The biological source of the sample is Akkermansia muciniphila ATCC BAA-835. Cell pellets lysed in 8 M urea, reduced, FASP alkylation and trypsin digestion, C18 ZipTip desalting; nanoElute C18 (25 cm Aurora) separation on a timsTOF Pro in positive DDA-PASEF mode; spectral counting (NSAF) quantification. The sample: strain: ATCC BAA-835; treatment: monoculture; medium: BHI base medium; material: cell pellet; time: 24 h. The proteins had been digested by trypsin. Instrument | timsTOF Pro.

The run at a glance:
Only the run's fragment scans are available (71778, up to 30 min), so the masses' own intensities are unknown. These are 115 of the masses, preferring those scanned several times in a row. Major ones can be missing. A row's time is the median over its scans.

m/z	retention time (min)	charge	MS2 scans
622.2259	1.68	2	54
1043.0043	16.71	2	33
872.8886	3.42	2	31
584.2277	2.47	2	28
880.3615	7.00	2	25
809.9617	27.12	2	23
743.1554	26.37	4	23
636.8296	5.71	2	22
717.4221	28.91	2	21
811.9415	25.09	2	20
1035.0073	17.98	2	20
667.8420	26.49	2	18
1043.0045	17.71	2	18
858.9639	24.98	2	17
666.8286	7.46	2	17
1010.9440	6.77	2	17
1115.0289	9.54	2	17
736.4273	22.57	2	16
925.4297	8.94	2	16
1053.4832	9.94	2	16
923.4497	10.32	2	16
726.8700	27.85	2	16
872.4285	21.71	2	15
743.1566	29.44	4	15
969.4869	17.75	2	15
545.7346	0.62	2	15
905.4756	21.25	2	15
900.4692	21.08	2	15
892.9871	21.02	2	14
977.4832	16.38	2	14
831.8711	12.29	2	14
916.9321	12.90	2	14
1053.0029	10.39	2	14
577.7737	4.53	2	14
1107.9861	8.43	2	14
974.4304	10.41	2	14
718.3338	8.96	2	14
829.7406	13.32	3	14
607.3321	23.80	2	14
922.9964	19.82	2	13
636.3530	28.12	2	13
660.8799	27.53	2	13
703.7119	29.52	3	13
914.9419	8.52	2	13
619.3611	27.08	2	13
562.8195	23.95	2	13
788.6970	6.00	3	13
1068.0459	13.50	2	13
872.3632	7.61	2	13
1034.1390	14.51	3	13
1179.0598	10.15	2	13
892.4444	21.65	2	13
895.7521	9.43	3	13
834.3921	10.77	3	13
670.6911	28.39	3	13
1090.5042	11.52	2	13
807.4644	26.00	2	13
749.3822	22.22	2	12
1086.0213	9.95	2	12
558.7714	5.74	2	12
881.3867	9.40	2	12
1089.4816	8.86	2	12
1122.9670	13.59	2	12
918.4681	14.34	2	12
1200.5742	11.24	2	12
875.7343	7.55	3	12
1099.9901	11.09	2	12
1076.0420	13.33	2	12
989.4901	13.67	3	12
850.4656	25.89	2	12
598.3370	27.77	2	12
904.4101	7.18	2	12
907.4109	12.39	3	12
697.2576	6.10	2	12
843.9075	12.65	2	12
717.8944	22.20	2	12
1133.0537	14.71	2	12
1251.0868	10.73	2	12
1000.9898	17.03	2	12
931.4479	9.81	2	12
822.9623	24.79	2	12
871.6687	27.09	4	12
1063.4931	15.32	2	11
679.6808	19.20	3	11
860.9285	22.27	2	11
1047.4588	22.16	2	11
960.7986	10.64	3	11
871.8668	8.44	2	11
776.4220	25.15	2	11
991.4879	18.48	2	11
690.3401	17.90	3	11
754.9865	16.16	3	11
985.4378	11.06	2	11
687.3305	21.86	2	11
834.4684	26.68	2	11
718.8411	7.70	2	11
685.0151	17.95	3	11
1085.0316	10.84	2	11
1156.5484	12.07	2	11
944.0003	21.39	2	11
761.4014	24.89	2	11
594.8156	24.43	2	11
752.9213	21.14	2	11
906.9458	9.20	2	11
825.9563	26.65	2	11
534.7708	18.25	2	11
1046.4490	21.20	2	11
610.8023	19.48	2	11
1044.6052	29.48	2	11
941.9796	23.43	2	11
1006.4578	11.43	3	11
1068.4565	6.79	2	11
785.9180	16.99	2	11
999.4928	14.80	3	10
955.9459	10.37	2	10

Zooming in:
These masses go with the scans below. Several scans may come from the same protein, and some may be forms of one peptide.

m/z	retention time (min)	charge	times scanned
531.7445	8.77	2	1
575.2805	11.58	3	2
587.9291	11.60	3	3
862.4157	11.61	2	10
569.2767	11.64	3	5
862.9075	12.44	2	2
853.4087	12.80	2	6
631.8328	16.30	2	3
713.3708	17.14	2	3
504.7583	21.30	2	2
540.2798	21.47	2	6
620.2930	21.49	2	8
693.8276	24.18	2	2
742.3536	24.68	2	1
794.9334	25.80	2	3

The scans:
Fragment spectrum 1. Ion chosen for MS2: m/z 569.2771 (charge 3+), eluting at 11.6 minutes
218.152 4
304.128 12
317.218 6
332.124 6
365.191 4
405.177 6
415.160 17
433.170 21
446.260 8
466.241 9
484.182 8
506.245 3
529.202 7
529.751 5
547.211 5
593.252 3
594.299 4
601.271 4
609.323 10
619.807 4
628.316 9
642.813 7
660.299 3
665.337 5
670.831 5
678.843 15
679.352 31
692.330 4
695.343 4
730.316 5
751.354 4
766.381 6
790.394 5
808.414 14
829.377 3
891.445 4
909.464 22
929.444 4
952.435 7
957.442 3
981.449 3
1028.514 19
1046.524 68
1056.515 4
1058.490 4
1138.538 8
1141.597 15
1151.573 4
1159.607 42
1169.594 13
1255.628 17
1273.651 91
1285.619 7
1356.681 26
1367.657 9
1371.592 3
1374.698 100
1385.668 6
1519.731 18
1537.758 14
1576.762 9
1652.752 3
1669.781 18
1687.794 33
Top candidate: unknown

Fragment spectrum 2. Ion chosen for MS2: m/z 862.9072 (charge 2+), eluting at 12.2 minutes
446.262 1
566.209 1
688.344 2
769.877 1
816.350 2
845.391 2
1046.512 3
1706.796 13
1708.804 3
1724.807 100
Top candidate: EGYTN[Deamidated]IHTQAYEVAK (probable)
Protein: Glutamate decarboxylase (Amuc_0372, B2UN99)
Fragment matches:
446.262 y4
688.344 y12²⁺
769.877 y13²⁺
566.209 b5
816.350 b7
1724.807 p

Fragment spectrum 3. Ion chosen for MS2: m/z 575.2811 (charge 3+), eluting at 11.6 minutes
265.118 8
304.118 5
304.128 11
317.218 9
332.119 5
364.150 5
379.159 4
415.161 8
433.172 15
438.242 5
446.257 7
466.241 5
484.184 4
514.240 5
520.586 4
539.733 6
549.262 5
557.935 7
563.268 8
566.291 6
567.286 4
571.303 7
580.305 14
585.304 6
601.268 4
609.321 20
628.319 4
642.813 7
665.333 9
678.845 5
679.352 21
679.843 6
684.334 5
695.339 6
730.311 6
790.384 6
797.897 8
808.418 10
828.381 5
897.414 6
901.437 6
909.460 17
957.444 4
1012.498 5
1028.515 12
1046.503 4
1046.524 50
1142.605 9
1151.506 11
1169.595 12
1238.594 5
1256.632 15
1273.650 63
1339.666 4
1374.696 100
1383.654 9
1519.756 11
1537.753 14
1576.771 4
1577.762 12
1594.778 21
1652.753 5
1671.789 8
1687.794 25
Top candidate: EGYTNIHTQAYEVAK (secure)
Protein: Glutamate decarboxylase (Amuc_0372, B2UN99)
Fragment matches:
317.218 y3
446.257 y4
609.321 y5
808.418 y7
909.460 y8
1046.524 y9
580.305 y10²⁺
1273.650 y11
1374.696 y12
1537.753 y13
1594.778 y14
797.897 y14²⁺
1028.515 y9-H2O
571.303 y10-H2O²⁺
1256.632 y11-NH3
628.319 y11-H2O²⁺
678.845 y12-H2O²⁺
1519.756 y13-H2O
1576.771 y14-H2O
1577.762 y14-NH3
332.119 b3-H2O
433.172 b4-H2O
265.118 int(YT)
364.150 int(AYE)
379.159 int(YTN)
466.241 int(TNIH)

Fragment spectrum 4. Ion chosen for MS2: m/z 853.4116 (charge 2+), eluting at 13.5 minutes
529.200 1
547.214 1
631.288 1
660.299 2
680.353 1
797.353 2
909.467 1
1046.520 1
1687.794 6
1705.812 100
Top candidate: [Glu->pyro-Glu]-EGYTNIHTQAYEVAK (outside chance)
Protein: Glutamate decarboxylase (Amuc_0372, B2UN99), if the peptide is right
Fragment matches:
680.353 y6
909.467 y8
1046.520 y9
547.214 b5
660.299 b6
797.353 b7
529.200 b5-H2O
1705.812 p

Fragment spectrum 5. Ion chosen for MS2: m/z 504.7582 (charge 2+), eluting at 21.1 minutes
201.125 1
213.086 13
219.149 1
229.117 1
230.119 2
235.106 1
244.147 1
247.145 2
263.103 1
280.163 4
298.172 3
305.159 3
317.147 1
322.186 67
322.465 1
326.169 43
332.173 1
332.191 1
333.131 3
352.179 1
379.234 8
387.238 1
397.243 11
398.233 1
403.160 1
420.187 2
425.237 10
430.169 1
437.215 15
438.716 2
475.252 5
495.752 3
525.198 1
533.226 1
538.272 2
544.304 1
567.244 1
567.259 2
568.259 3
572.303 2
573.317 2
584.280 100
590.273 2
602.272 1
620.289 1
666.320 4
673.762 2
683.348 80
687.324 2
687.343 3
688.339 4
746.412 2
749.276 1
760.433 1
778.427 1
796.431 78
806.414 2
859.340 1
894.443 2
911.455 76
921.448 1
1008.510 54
Top candidate: PDLVFDFR (uncertain); else PDIVFDFR (uncertain)
The sequence fits with Ile and with Leu.
Protein: Glutamate decarboxylase (Amuc_0372, B2UN99)
Fragment matches (best match):
322.186 y2
437.215 y3
584.280 y4
683.348 y5
796.431 y6
911.455 y7
213.086 b2
326.169 b3
425.237 b4
572.303 b5
687.324 b6
305.159 y2-NH3
420.187 y3-NH3
567.259 y4-NH3
666.320 y5-NH3
778.427 y6-H2O
298.172 a3
397.243 a4
495.752 p-H2O²⁺
1008.510 p
219.149 int(VF-CO)
229.117 int(DL)
235.106 int(FD-CO)
247.145 int(VF)
263.103 int(FD)
475.252 int(DLVF)

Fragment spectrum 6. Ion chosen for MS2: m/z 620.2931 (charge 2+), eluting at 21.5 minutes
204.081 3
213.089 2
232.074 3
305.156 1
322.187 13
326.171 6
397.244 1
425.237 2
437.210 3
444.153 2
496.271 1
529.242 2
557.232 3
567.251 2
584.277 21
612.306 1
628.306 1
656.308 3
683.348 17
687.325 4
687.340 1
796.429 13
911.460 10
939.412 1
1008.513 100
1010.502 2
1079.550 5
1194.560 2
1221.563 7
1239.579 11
Top candidate: C[Carbamidomethyl]APDLVFDFR (uncertain); else C[Carbamidomethyl]APDIVFDFR (uncertain)
The sequence fits with Ile and with Leu.
Protein: Glutamate decarboxylase (Amuc_0372, B2UN99)
Fragment matches (best match):
322.187 y2
437.210 y3
584.277 y4
683.348 y5
796.429 y6
911.460 y7
1008.513 y8
1079.550 y9
232.074 b2
444.153 b4
557.232 b5
656.308 b6
305.156 y2-NH3
567.251 y4-NH3
204.081 a2
529.242 a5
628.306 a6
1239.579 p
326.171 int(PDL)
425.237 int(PDLV)

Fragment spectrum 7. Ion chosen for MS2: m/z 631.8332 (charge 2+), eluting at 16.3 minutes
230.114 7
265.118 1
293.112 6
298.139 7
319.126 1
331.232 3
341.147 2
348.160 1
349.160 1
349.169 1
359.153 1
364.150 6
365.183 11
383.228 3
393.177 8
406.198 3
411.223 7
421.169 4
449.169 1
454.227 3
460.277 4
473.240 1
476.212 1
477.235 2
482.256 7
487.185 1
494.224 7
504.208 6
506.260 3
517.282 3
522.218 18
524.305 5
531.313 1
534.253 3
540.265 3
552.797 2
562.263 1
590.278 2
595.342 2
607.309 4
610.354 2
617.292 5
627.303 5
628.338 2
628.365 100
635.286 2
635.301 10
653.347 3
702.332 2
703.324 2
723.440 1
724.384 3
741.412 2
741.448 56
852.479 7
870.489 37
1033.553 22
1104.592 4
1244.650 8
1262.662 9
Top candidate: TGAYELPAEIAK (secure)
Protein: Glutamate decarboxylase (Amuc_0372, B2UN99)
Fragment matches:
331.232 y3
460.277 y4
531.313 y5
628.365 y6
741.448 y7
870.489 y8
1033.553 y9
517.282 y9²⁺
1104.592 y10
552.797 y10²⁺
230.114 b3
393.177 b4
522.218 b5
635.301 b6
610.354 y6-H2O
723.440 y7-H2O
852.479 y8-H2O
504.208 b5-H2O
617.292 b6-H2O
365.183 a4
494.224 a5
607.309 a6
1262.662 p
265.118 int(YE-CO)
293.112 int(YE)
298.139 int(PAE)
364.150 int(AYE)
406.198 int(YEL)
411.223 int(ELPA)
421.169 int(GAYE)
477.235 int(AYEL)
482.256 int(PAEIA)

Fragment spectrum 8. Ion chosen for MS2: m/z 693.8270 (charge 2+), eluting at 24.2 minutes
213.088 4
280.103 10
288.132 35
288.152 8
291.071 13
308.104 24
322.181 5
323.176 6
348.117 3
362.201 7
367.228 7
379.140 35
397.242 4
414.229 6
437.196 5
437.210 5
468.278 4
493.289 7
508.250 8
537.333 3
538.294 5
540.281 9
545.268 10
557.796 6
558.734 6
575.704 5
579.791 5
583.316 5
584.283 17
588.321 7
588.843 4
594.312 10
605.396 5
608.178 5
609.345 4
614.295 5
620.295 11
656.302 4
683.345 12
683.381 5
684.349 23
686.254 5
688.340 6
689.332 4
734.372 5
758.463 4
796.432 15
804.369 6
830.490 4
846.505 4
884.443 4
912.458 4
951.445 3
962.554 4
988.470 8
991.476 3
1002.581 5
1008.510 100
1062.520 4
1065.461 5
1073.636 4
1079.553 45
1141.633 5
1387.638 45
Top candidate: FC[Carbamidomethyl]APDLVFDFR (uncertain); else FC[Carbamidomethyl]APDIVFDFR (uncertain)
The sequence fits with Ile and with Leu.
Protein: Glutamate decarboxylase (Amuc_0372, B2UN99)
Fragment matches (best match):
322.181 y2
437.210 y3
584.283 y4
683.345 y5
796.432 y6
1008.510 y8
1079.553 y9
540.281 y9²⁺
620.295 y10²⁺
308.104 b2
379.140 b3
1065.461 b9
991.476 y8-NH3
1062.520 y9-NH3

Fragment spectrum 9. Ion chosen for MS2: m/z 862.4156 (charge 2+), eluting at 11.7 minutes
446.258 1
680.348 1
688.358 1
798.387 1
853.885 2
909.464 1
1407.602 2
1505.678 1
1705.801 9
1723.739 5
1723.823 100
Top candidate: EGYTNIHTQAYEVAK (probable)
Protein: Glutamate decarboxylase (Amuc_0372, B2UN99)
Fragment matches:
446.258 y4
680.348 y6
909.464 y8
1407.602 b12
1723.823 p

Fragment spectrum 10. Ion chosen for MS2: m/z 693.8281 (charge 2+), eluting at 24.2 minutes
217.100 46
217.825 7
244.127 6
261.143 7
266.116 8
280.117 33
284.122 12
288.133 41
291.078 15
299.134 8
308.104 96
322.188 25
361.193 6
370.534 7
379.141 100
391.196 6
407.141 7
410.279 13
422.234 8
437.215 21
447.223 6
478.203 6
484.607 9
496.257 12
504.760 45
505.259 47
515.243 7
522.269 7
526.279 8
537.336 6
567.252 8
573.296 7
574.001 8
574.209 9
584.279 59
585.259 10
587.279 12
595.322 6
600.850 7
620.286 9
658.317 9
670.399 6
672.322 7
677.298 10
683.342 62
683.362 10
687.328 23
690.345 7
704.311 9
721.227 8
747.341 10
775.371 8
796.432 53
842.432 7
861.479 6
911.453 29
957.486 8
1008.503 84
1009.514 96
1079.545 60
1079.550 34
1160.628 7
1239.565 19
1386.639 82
Top candidate: FC[Carbamidomethyl]APDLVFDFR (uncertain); else FC[Carbamidomethyl]APDIVFDFR (uncertain)
The sequence fits with Ile and with Leu.
Protein: Glutamate decarboxylase (Amuc_0372, B2UN99)
Fragment matches (best match):
322.188 y2
437.215 y3
584.279 y4
683.342 y5
796.432 y6
911.453 y7
1008.503 y8
504.760 y8²⁺
1079.550 y9
1239.565 y10
620.286 y10²⁺
308.104 b2
379.141 b3
704.311 b6
567.252 y4-NH3
447.223 y7-H2O²⁺
496.257 y8-NH3²⁺
1386.639 p
284.122 int(APD)
687.328 int(PDLVFD)
505.259 y8²⁺ M+1
1009.514 y8 M+1

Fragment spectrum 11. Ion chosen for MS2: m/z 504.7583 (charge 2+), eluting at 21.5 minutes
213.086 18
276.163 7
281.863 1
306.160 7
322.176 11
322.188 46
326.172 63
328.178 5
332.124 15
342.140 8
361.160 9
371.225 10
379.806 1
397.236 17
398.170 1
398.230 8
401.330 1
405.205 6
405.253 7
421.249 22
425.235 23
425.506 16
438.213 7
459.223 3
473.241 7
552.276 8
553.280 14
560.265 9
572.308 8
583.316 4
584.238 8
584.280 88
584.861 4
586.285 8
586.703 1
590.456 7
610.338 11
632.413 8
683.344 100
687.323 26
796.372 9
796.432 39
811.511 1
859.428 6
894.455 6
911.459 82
Top candidate: PDLVFDFR (uncertain); else PDIVFDFR (uncertain)
The sequence fits with Ile and with Leu.
Protein: Glutamate decarboxylase (Amuc_0372, B2UN99)
Fragment matches (best match):
322.188 y2
584.280 y4
683.344 y5
796.432 y6
911.459 y7
213.086 b2
326.172 b3
425.235 b4
572.308 b5
687.323 b6

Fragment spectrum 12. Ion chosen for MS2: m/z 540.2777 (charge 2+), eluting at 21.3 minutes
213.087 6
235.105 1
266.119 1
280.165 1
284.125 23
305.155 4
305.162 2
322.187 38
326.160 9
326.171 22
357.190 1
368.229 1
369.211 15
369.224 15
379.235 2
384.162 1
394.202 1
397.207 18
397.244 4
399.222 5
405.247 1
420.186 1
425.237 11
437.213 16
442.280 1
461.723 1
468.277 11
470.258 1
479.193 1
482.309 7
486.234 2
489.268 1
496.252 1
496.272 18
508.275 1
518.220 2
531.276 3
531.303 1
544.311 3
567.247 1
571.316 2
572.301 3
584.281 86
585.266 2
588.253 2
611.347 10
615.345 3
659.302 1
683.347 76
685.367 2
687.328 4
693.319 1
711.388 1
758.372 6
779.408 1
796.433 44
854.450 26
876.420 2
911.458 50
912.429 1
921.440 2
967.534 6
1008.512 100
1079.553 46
Top candidate: APDLVFDFR (uncertain); else APDIVFDFR (uncertain)
The sequence fits with Ile and with Leu.
Protein: Glutamate decarboxylase (Amuc_0372, B2UN99)
Fragment matches (best match):
322.187 y2
437.213 y3
584.281 y4
683.347 y5
796.433 y6
911.458 y7
1008.512 y8
284.125 b3
397.207 b4
496.272 b5
758.372 b7
305.162 y2-NH3
420.186 y3-NH3
779.408 y6-NH3
369.211 a4
468.277 a5
531.276 p-H2O²⁺
1079.553 p
213.087 int(PD)
326.171 int(PDL)
425.237 int(PDLV)
687.328 int(PDLVFD)

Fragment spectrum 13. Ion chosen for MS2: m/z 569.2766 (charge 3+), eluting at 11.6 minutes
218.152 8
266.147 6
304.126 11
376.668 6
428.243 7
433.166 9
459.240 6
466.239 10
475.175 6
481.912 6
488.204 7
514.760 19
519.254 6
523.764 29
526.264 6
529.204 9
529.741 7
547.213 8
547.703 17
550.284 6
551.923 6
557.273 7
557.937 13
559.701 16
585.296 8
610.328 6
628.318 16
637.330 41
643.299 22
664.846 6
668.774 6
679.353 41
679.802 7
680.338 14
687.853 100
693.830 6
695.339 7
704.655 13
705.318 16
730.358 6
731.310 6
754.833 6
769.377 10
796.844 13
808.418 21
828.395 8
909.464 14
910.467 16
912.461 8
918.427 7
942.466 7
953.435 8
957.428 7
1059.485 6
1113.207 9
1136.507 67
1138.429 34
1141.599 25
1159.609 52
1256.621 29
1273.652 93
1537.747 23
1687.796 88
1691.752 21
Against scan 3, this peptide measures about 18.01 Da lighter. The peaks in common include that scan's y7, y8, y11 and y13.
Top candidate: [Glu->pyro-Glu]-EGYTNIHTQAYEVAK (favoured)
Protein: Glutamate decarboxylase (Amuc_0372, B2UN99), if the peptide is right
Fragment matches:
218.152 y2
808.418 y7
909.464 y8
523.764 y9²⁺
1159.609 y10
1273.652 y11
637.330 y11²⁺
687.853 y12²⁺
1537.747 y13
769.377 y13²⁺
433.166 b4
547.213 b5
514.760 y9-H2O²⁺
1141.599 y10-H2O
1256.621 y11-NH3
628.318 y11-H2O²⁺
529.204 b5-H2O
304.126 a3
466.239 int(TNIH)

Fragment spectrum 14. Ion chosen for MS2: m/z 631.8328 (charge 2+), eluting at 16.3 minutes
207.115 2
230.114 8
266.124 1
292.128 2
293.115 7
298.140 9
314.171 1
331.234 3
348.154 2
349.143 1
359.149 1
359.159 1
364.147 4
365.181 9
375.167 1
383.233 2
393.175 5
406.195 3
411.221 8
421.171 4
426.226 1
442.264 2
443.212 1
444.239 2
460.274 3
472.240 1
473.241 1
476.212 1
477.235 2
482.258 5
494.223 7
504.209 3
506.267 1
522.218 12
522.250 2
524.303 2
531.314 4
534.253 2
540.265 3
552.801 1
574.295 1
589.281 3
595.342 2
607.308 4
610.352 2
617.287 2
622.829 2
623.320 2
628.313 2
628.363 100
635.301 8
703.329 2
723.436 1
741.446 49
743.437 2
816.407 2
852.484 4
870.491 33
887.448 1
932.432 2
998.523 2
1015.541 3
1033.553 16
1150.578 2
Same precursor as scan 7 and at about the same time. Recurring here: scan 7's y3, y4, y5, y6, y7, y8, y9 and y10²⁺.
Top candidate: TGAYELPAEIAK (secure)
Protein: Glutamate decarboxylase (Amuc_0372, B2UN99)
Fragment matches:
331.234 y3
460.274 y4
531.314 y5
628.363 y6
741.446 y7
870.491 y8
1033.553 y9
552.801 y10²⁺
230.114 b3
393.175 b4
522.218 b5
635.301 b6
932.432 b9
442.264 y4-H2O
610.352 y6-H2O
723.436 y7-H2O
852.484 y8-H2O
1015.541 y9-H2O
375.167 b4-H2O
504.209 b5-H2O
617.287 b6-H2O
365.181 a4
494.223 a5
607.308 a6
622.829 p-H2O²⁺
623.320 p-NH3²⁺
292.128 int(GAY)
293.115 int(YE)
298.140 int(PAE)
314.171 int(AEI)
364.147 int(AYE)
406.195 int(YEL)
411.221 int(ELPA)
421.171 int(GAYE)
477.235 int(AYEL)
482.258 int(PAEIA)

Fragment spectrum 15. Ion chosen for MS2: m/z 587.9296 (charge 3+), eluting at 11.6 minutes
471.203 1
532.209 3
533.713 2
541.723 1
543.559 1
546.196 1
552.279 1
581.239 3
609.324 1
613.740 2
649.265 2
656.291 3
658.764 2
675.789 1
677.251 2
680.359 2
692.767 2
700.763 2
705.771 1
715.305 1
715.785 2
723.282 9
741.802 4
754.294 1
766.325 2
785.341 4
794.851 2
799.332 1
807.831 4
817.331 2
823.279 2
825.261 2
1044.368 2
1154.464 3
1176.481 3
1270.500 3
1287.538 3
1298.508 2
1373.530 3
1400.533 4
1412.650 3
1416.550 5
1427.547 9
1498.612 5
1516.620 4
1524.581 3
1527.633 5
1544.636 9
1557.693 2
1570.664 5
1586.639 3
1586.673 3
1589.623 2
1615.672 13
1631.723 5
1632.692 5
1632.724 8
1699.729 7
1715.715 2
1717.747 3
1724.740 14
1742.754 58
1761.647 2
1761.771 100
Top candidate: no confident match

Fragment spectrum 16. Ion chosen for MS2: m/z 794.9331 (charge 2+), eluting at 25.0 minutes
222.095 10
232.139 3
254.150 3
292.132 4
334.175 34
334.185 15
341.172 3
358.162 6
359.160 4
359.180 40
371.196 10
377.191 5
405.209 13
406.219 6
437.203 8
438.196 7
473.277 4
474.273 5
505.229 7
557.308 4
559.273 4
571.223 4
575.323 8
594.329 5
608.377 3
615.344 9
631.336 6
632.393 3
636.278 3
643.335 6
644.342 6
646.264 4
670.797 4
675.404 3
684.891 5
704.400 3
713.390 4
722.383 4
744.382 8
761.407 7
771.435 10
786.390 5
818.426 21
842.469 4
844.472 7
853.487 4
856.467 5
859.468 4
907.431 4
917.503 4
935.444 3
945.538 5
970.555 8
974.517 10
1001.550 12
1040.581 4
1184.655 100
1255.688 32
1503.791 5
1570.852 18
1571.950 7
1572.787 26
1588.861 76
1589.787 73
Top candidate: YGLAPLGVGWVVW[Oxidation]R (favoured)
Protein: Glutamate decarboxylase (Amuc_0372, B2UN99), if the peptide is right
Fragment matches:
377.191 y2
575.323 y4
761.407 y5
818.426 y6
917.503 y7
974.517 y8
1184.655 y10
1255.688 y11
684.891 y12²⁺
713.390 y13²⁺
334.175 b3
405.209 b4
615.344 b6
771.435 b8
359.180 y2-H2O
744.382 y5-NH3
1588.861 p

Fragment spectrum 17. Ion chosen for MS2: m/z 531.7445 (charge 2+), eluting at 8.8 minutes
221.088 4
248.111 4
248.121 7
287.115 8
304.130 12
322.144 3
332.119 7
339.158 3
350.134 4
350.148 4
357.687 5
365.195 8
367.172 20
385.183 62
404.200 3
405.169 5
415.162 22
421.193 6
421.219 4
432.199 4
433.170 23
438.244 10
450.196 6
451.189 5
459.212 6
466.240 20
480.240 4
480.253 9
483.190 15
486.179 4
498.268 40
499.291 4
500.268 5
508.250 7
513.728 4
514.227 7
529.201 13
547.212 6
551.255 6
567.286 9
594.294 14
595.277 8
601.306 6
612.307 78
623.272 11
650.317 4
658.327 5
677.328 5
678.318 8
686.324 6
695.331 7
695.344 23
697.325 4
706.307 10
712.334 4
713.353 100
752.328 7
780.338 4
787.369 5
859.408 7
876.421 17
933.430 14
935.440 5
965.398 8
Against scan 3, the neutral mass is about 661.35 Da lighter. Moved by the same mass: scan 3's y9 to 385.183 (y3 here), y11 to 612.307 (y5 here), y12 to 713.353 (y6 here), y13 to 876.421 (y7 here), y14 to 933.430 (y8 here).
Top candidate: EGYTNIHTQ (secure)
Protein: Glutamate decarboxylase (Amuc_0372, B2UN99)
Fragment matches:
248.121 y2
385.183 y3
498.268 y4
612.307 y5
713.353 y6
876.421 y7
933.430 y8
350.134 b3
451.189 b4
678.318 b6
367.172 y3-H2O
480.253 y4-H2O
594.294 y5-H2O
595.277 y5-NH3
695.344 y6-H2O
859.408 y7-NH3
332.119 b3-H2O
433.170 b4-H2O
547.212 b5-H2O
450.196 b8-NH3²⁺
322.144 a3
650.317 a6
365.195 int(NIH)
466.240 int(TNIH)

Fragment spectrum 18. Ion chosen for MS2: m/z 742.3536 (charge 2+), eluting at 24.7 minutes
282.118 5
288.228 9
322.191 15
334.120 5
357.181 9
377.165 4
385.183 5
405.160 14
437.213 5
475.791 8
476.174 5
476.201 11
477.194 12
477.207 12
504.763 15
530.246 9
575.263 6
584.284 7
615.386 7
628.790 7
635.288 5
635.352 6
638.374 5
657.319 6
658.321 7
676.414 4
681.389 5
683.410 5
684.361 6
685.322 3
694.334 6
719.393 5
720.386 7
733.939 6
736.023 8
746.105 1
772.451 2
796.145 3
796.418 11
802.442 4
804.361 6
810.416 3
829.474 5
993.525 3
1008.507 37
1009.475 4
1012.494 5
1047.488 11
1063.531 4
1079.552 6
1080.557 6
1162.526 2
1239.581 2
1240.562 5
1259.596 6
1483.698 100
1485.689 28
Top candidate: PFC[Carbamidomethyl]APDLVFDFR (uncertain); else PFC[Carbamidomethyl]APDIVFDFR (uncertain)
The sequence fits with Ile and with Leu.
Protein: Glutamate decarboxylase (Amuc_0372, B2UN99)
Fragment matches (best match):
322.191 y2
437.213 y3
584.284 y4
1008.507 y8
504.763 y8²⁺
1079.552 y9
1239.581 y10
405.160 b3
476.201 b4
1047.488 b9
1162.526 b10
685.322 y11-NH3²⁺
377.165 a3
1483.698 p
1080.557 y9 M+1

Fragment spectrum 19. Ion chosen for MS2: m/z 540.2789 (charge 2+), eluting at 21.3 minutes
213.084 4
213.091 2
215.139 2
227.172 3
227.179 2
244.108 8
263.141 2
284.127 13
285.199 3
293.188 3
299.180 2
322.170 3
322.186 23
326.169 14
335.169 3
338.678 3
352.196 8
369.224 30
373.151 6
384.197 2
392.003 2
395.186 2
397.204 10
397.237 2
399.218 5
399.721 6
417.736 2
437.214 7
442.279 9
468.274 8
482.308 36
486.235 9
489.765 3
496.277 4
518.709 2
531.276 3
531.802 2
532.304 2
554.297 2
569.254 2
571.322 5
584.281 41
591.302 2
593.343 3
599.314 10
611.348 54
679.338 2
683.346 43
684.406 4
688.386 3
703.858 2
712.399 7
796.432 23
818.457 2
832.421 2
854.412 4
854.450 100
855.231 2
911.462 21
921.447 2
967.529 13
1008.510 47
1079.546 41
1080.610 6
Top candidate: APDLVFDFR (uncertain); else APDIVFDFR (uncertain)
The sequence fits with Ile and with Leu.
Protein: Glutamate decarboxylase (Amuc_0372, B2UN99)
Fragment matches (best match):
322.186 y2
437.214 y3
584.281 y4
683.346 y5
796.432 y6
911.462 y7
1008.510 y8
284.127 b3
397.204 b4
496.277 b5
531.276 p-H2O²⁺
1079.546 p
326.169 int(PDL)

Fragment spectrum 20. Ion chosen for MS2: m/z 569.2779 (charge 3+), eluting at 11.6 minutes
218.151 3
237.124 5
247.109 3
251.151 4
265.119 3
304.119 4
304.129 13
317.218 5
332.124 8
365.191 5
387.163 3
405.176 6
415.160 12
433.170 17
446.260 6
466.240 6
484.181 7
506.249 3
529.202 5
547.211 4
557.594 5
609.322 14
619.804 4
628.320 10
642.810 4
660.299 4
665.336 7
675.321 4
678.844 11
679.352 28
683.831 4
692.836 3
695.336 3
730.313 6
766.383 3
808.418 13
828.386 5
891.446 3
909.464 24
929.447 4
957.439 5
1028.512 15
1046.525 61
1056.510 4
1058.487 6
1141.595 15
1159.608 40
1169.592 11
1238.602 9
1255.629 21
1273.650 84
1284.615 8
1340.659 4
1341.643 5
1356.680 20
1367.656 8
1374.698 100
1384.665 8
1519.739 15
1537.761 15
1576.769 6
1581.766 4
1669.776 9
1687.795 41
Top candidate: [Glu->pyro-Glu]-EGYTNIHTQAYEVAK (outside chance)
Protein: Glutamate decarboxylase (Amuc_0372, B2UN99), if the peptide is right
Fragment matches:
218.151 y2
317.218 y3
446.260 y4
609.322 y5
808.418 y7
909.464 y8
1046.525 y9
1159.608 y10
1273.650 y11
1374.698 y12
1537.761 y13
332.124 b3
433.170 b4
547.211 b5
660.299 b6
1028.512 y9-H2O
1141.595 y10-H2O
1255.629 y11-H2O
628.320 y11-H2O²⁺
1356.680 y12-H2O
678.844 y12-H2O²⁺
1519.739 y13-H2O
1576.769 y14-H2O
415.160 b4-H2O
529.202 b5-H2O
304.129 a3
405.176 a4
237.124 int(YT-CO)
247.109 int(YT-H2O)
251.151 int(IH)
265.119 int(YT)
365.191 int(NIH)
466.240 int(TNIH)

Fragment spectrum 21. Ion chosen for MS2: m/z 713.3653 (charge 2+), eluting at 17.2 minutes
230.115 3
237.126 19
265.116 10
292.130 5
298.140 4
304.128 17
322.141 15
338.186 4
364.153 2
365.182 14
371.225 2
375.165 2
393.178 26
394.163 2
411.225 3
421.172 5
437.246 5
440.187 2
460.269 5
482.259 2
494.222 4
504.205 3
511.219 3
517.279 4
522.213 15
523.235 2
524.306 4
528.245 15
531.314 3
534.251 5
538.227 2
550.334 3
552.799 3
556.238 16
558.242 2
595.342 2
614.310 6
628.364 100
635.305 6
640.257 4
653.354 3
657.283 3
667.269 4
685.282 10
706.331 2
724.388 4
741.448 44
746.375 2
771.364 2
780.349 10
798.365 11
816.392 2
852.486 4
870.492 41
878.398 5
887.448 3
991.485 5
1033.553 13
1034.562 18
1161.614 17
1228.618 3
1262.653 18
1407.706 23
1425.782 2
Against scan 7, the neutral mass is about 163.06 Da heavier. The peaks in common include that scan's y4, y5, y6, y7, y8, y9, y9²⁺ and y10²⁺. Shifted by that mass: that scan's b3 to 393.178 (b4 here), b4 to 556.238 (b5 here), b5 to 685.282 (b6 here), b6 to 798.365 (b7 here).
Top candidate: YTGAYELPAEIAK (secure)
Protein: Glutamate decarboxylase (Amuc_0372, B2UN99)
Fragment matches:
460.269 y4
531.314 y5
628.364 y6
741.448 y7
371.225 y7²⁺
870.492 y8
1033.553 y9
517.279 y9²⁺
552.799 y10²⁺
1161.614 y11
1262.653 y12
265.116 b2
322.141 b3
393.178 b4
556.238 b5
685.282 b6
798.365 b7
852.486 y8-H2O
304.128 b3-H2O
375.165 b4-H2O
538.227 b5-H2O
667.269 b6-H2O
780.349 b7-H2O
237.126 a2
365.182 a4
528.245 a5
657.283 a6
230.115 int(TGA)
292.130 int(GAY)
298.140 int(PAE)
411.225 int(ELPA)
421.172 int(GAYE)
482.259 int(PAEIA)

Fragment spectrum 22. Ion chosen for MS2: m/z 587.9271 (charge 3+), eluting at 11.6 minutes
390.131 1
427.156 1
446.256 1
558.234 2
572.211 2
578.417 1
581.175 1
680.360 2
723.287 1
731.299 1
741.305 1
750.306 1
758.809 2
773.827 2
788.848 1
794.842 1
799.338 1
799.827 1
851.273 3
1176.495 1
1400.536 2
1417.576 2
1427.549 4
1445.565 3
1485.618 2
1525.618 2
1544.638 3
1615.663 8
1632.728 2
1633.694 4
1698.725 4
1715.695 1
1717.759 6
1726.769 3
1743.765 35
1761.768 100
Top candidate: not identified

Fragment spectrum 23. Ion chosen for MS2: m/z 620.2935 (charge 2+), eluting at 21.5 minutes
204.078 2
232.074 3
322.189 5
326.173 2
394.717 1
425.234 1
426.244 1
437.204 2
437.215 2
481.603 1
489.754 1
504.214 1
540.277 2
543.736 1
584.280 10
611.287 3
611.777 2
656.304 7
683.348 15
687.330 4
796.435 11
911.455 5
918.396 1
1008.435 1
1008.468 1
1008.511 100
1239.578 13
Top candidate: C[Carbamidomethyl]APDLVFDFR (uncertain); else C[Carbamidomethyl]APDIVFDFR (uncertain)
The sequence fits with Ile and with Leu.
Protein: Glutamate decarboxylase (Amuc_0372, B2UN99)
Fragment matches (best match):
322.189 y2
437.215 y3
584.280 y4
683.348 y5
796.435 y6
911.455 y7
1008.511 y8
540.277 y9²⁺
232.074 b2
656.304 b6
918.396 b8
204.078 a2
611.287 p-H2O²⁺
611.777 p-NH3²⁺
1239.578 p
425.234 int(PDLV)
687.330 int(PDLVFD)

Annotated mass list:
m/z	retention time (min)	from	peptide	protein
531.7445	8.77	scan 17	EGYTNIHTQ	Glutamate decarboxylase (B2UN99)
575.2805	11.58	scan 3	EGYTNIHTQAYEVAK	Glutamate decarboxylase (B2UN99)
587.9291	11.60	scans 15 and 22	not assigned	-
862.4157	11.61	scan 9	EGYTNIHTQAYEVAK	Glutamate decarboxylase (B2UN99)
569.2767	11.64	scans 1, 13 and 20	[Glu->pyro-Glu]-EGYTNIHTQAYEVAK (uncertain)	Glutamate decarboxylase (B2UN99), if the peptide is right
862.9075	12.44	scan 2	EGYTN[Deamidated]IHTQAYEVAK	Glutamate decarboxylase (B2UN99)
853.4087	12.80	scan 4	[Glu->pyro-Glu]-EGYTNIHTQAYEVAK (only a guess)	Glutamate decarboxylase (B2UN99), if the peptide is right
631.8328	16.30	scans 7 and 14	TGAYELPAEIAK	Glutamate decarboxylase (B2UN99)
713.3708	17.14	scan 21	YTGAYELPAEIAK	Glutamate decarboxylase (B2UN99)
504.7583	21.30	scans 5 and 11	PDLVFDFR (I or L uncertain)	Glutamate decarboxylase (B2UN99)
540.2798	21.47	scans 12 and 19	APDLVFDFR (I or L uncertain)	Glutamate decarboxylase (B2UN99)
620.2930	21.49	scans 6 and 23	C[Carbamidomethyl]APDLVFDFR (I or L uncertain)	Glutamate decarboxylase (B2UN99)
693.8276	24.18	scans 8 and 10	FC[Carbamidomethyl]APDLVFDFR (I or L uncertain)	Glutamate decarboxylase (B2UN99)
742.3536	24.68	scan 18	PFC[Carbamidomethyl]APDLVFDFR (I or L uncertain)	Glutamate decarboxylase (B2UN99)
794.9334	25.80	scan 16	YGLAPLGVGWVVW[Oxidation]R (uncertain)	Glutamate decarboxylase (B2UN99), if the peptide is right

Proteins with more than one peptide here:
- Scans 2, 3, 5, 6, 7, 8, 9, 10, 11, 12, 14, 17, 18, 19, 21 and 23: 9 peptides of Glutamate decarboxylase (Amuc_0372, B2UN99). These scans cover residues 211-223, 250-261 and 335-349 of its 466 residues. Scans 4, 13, 16 and 20 may belong here too.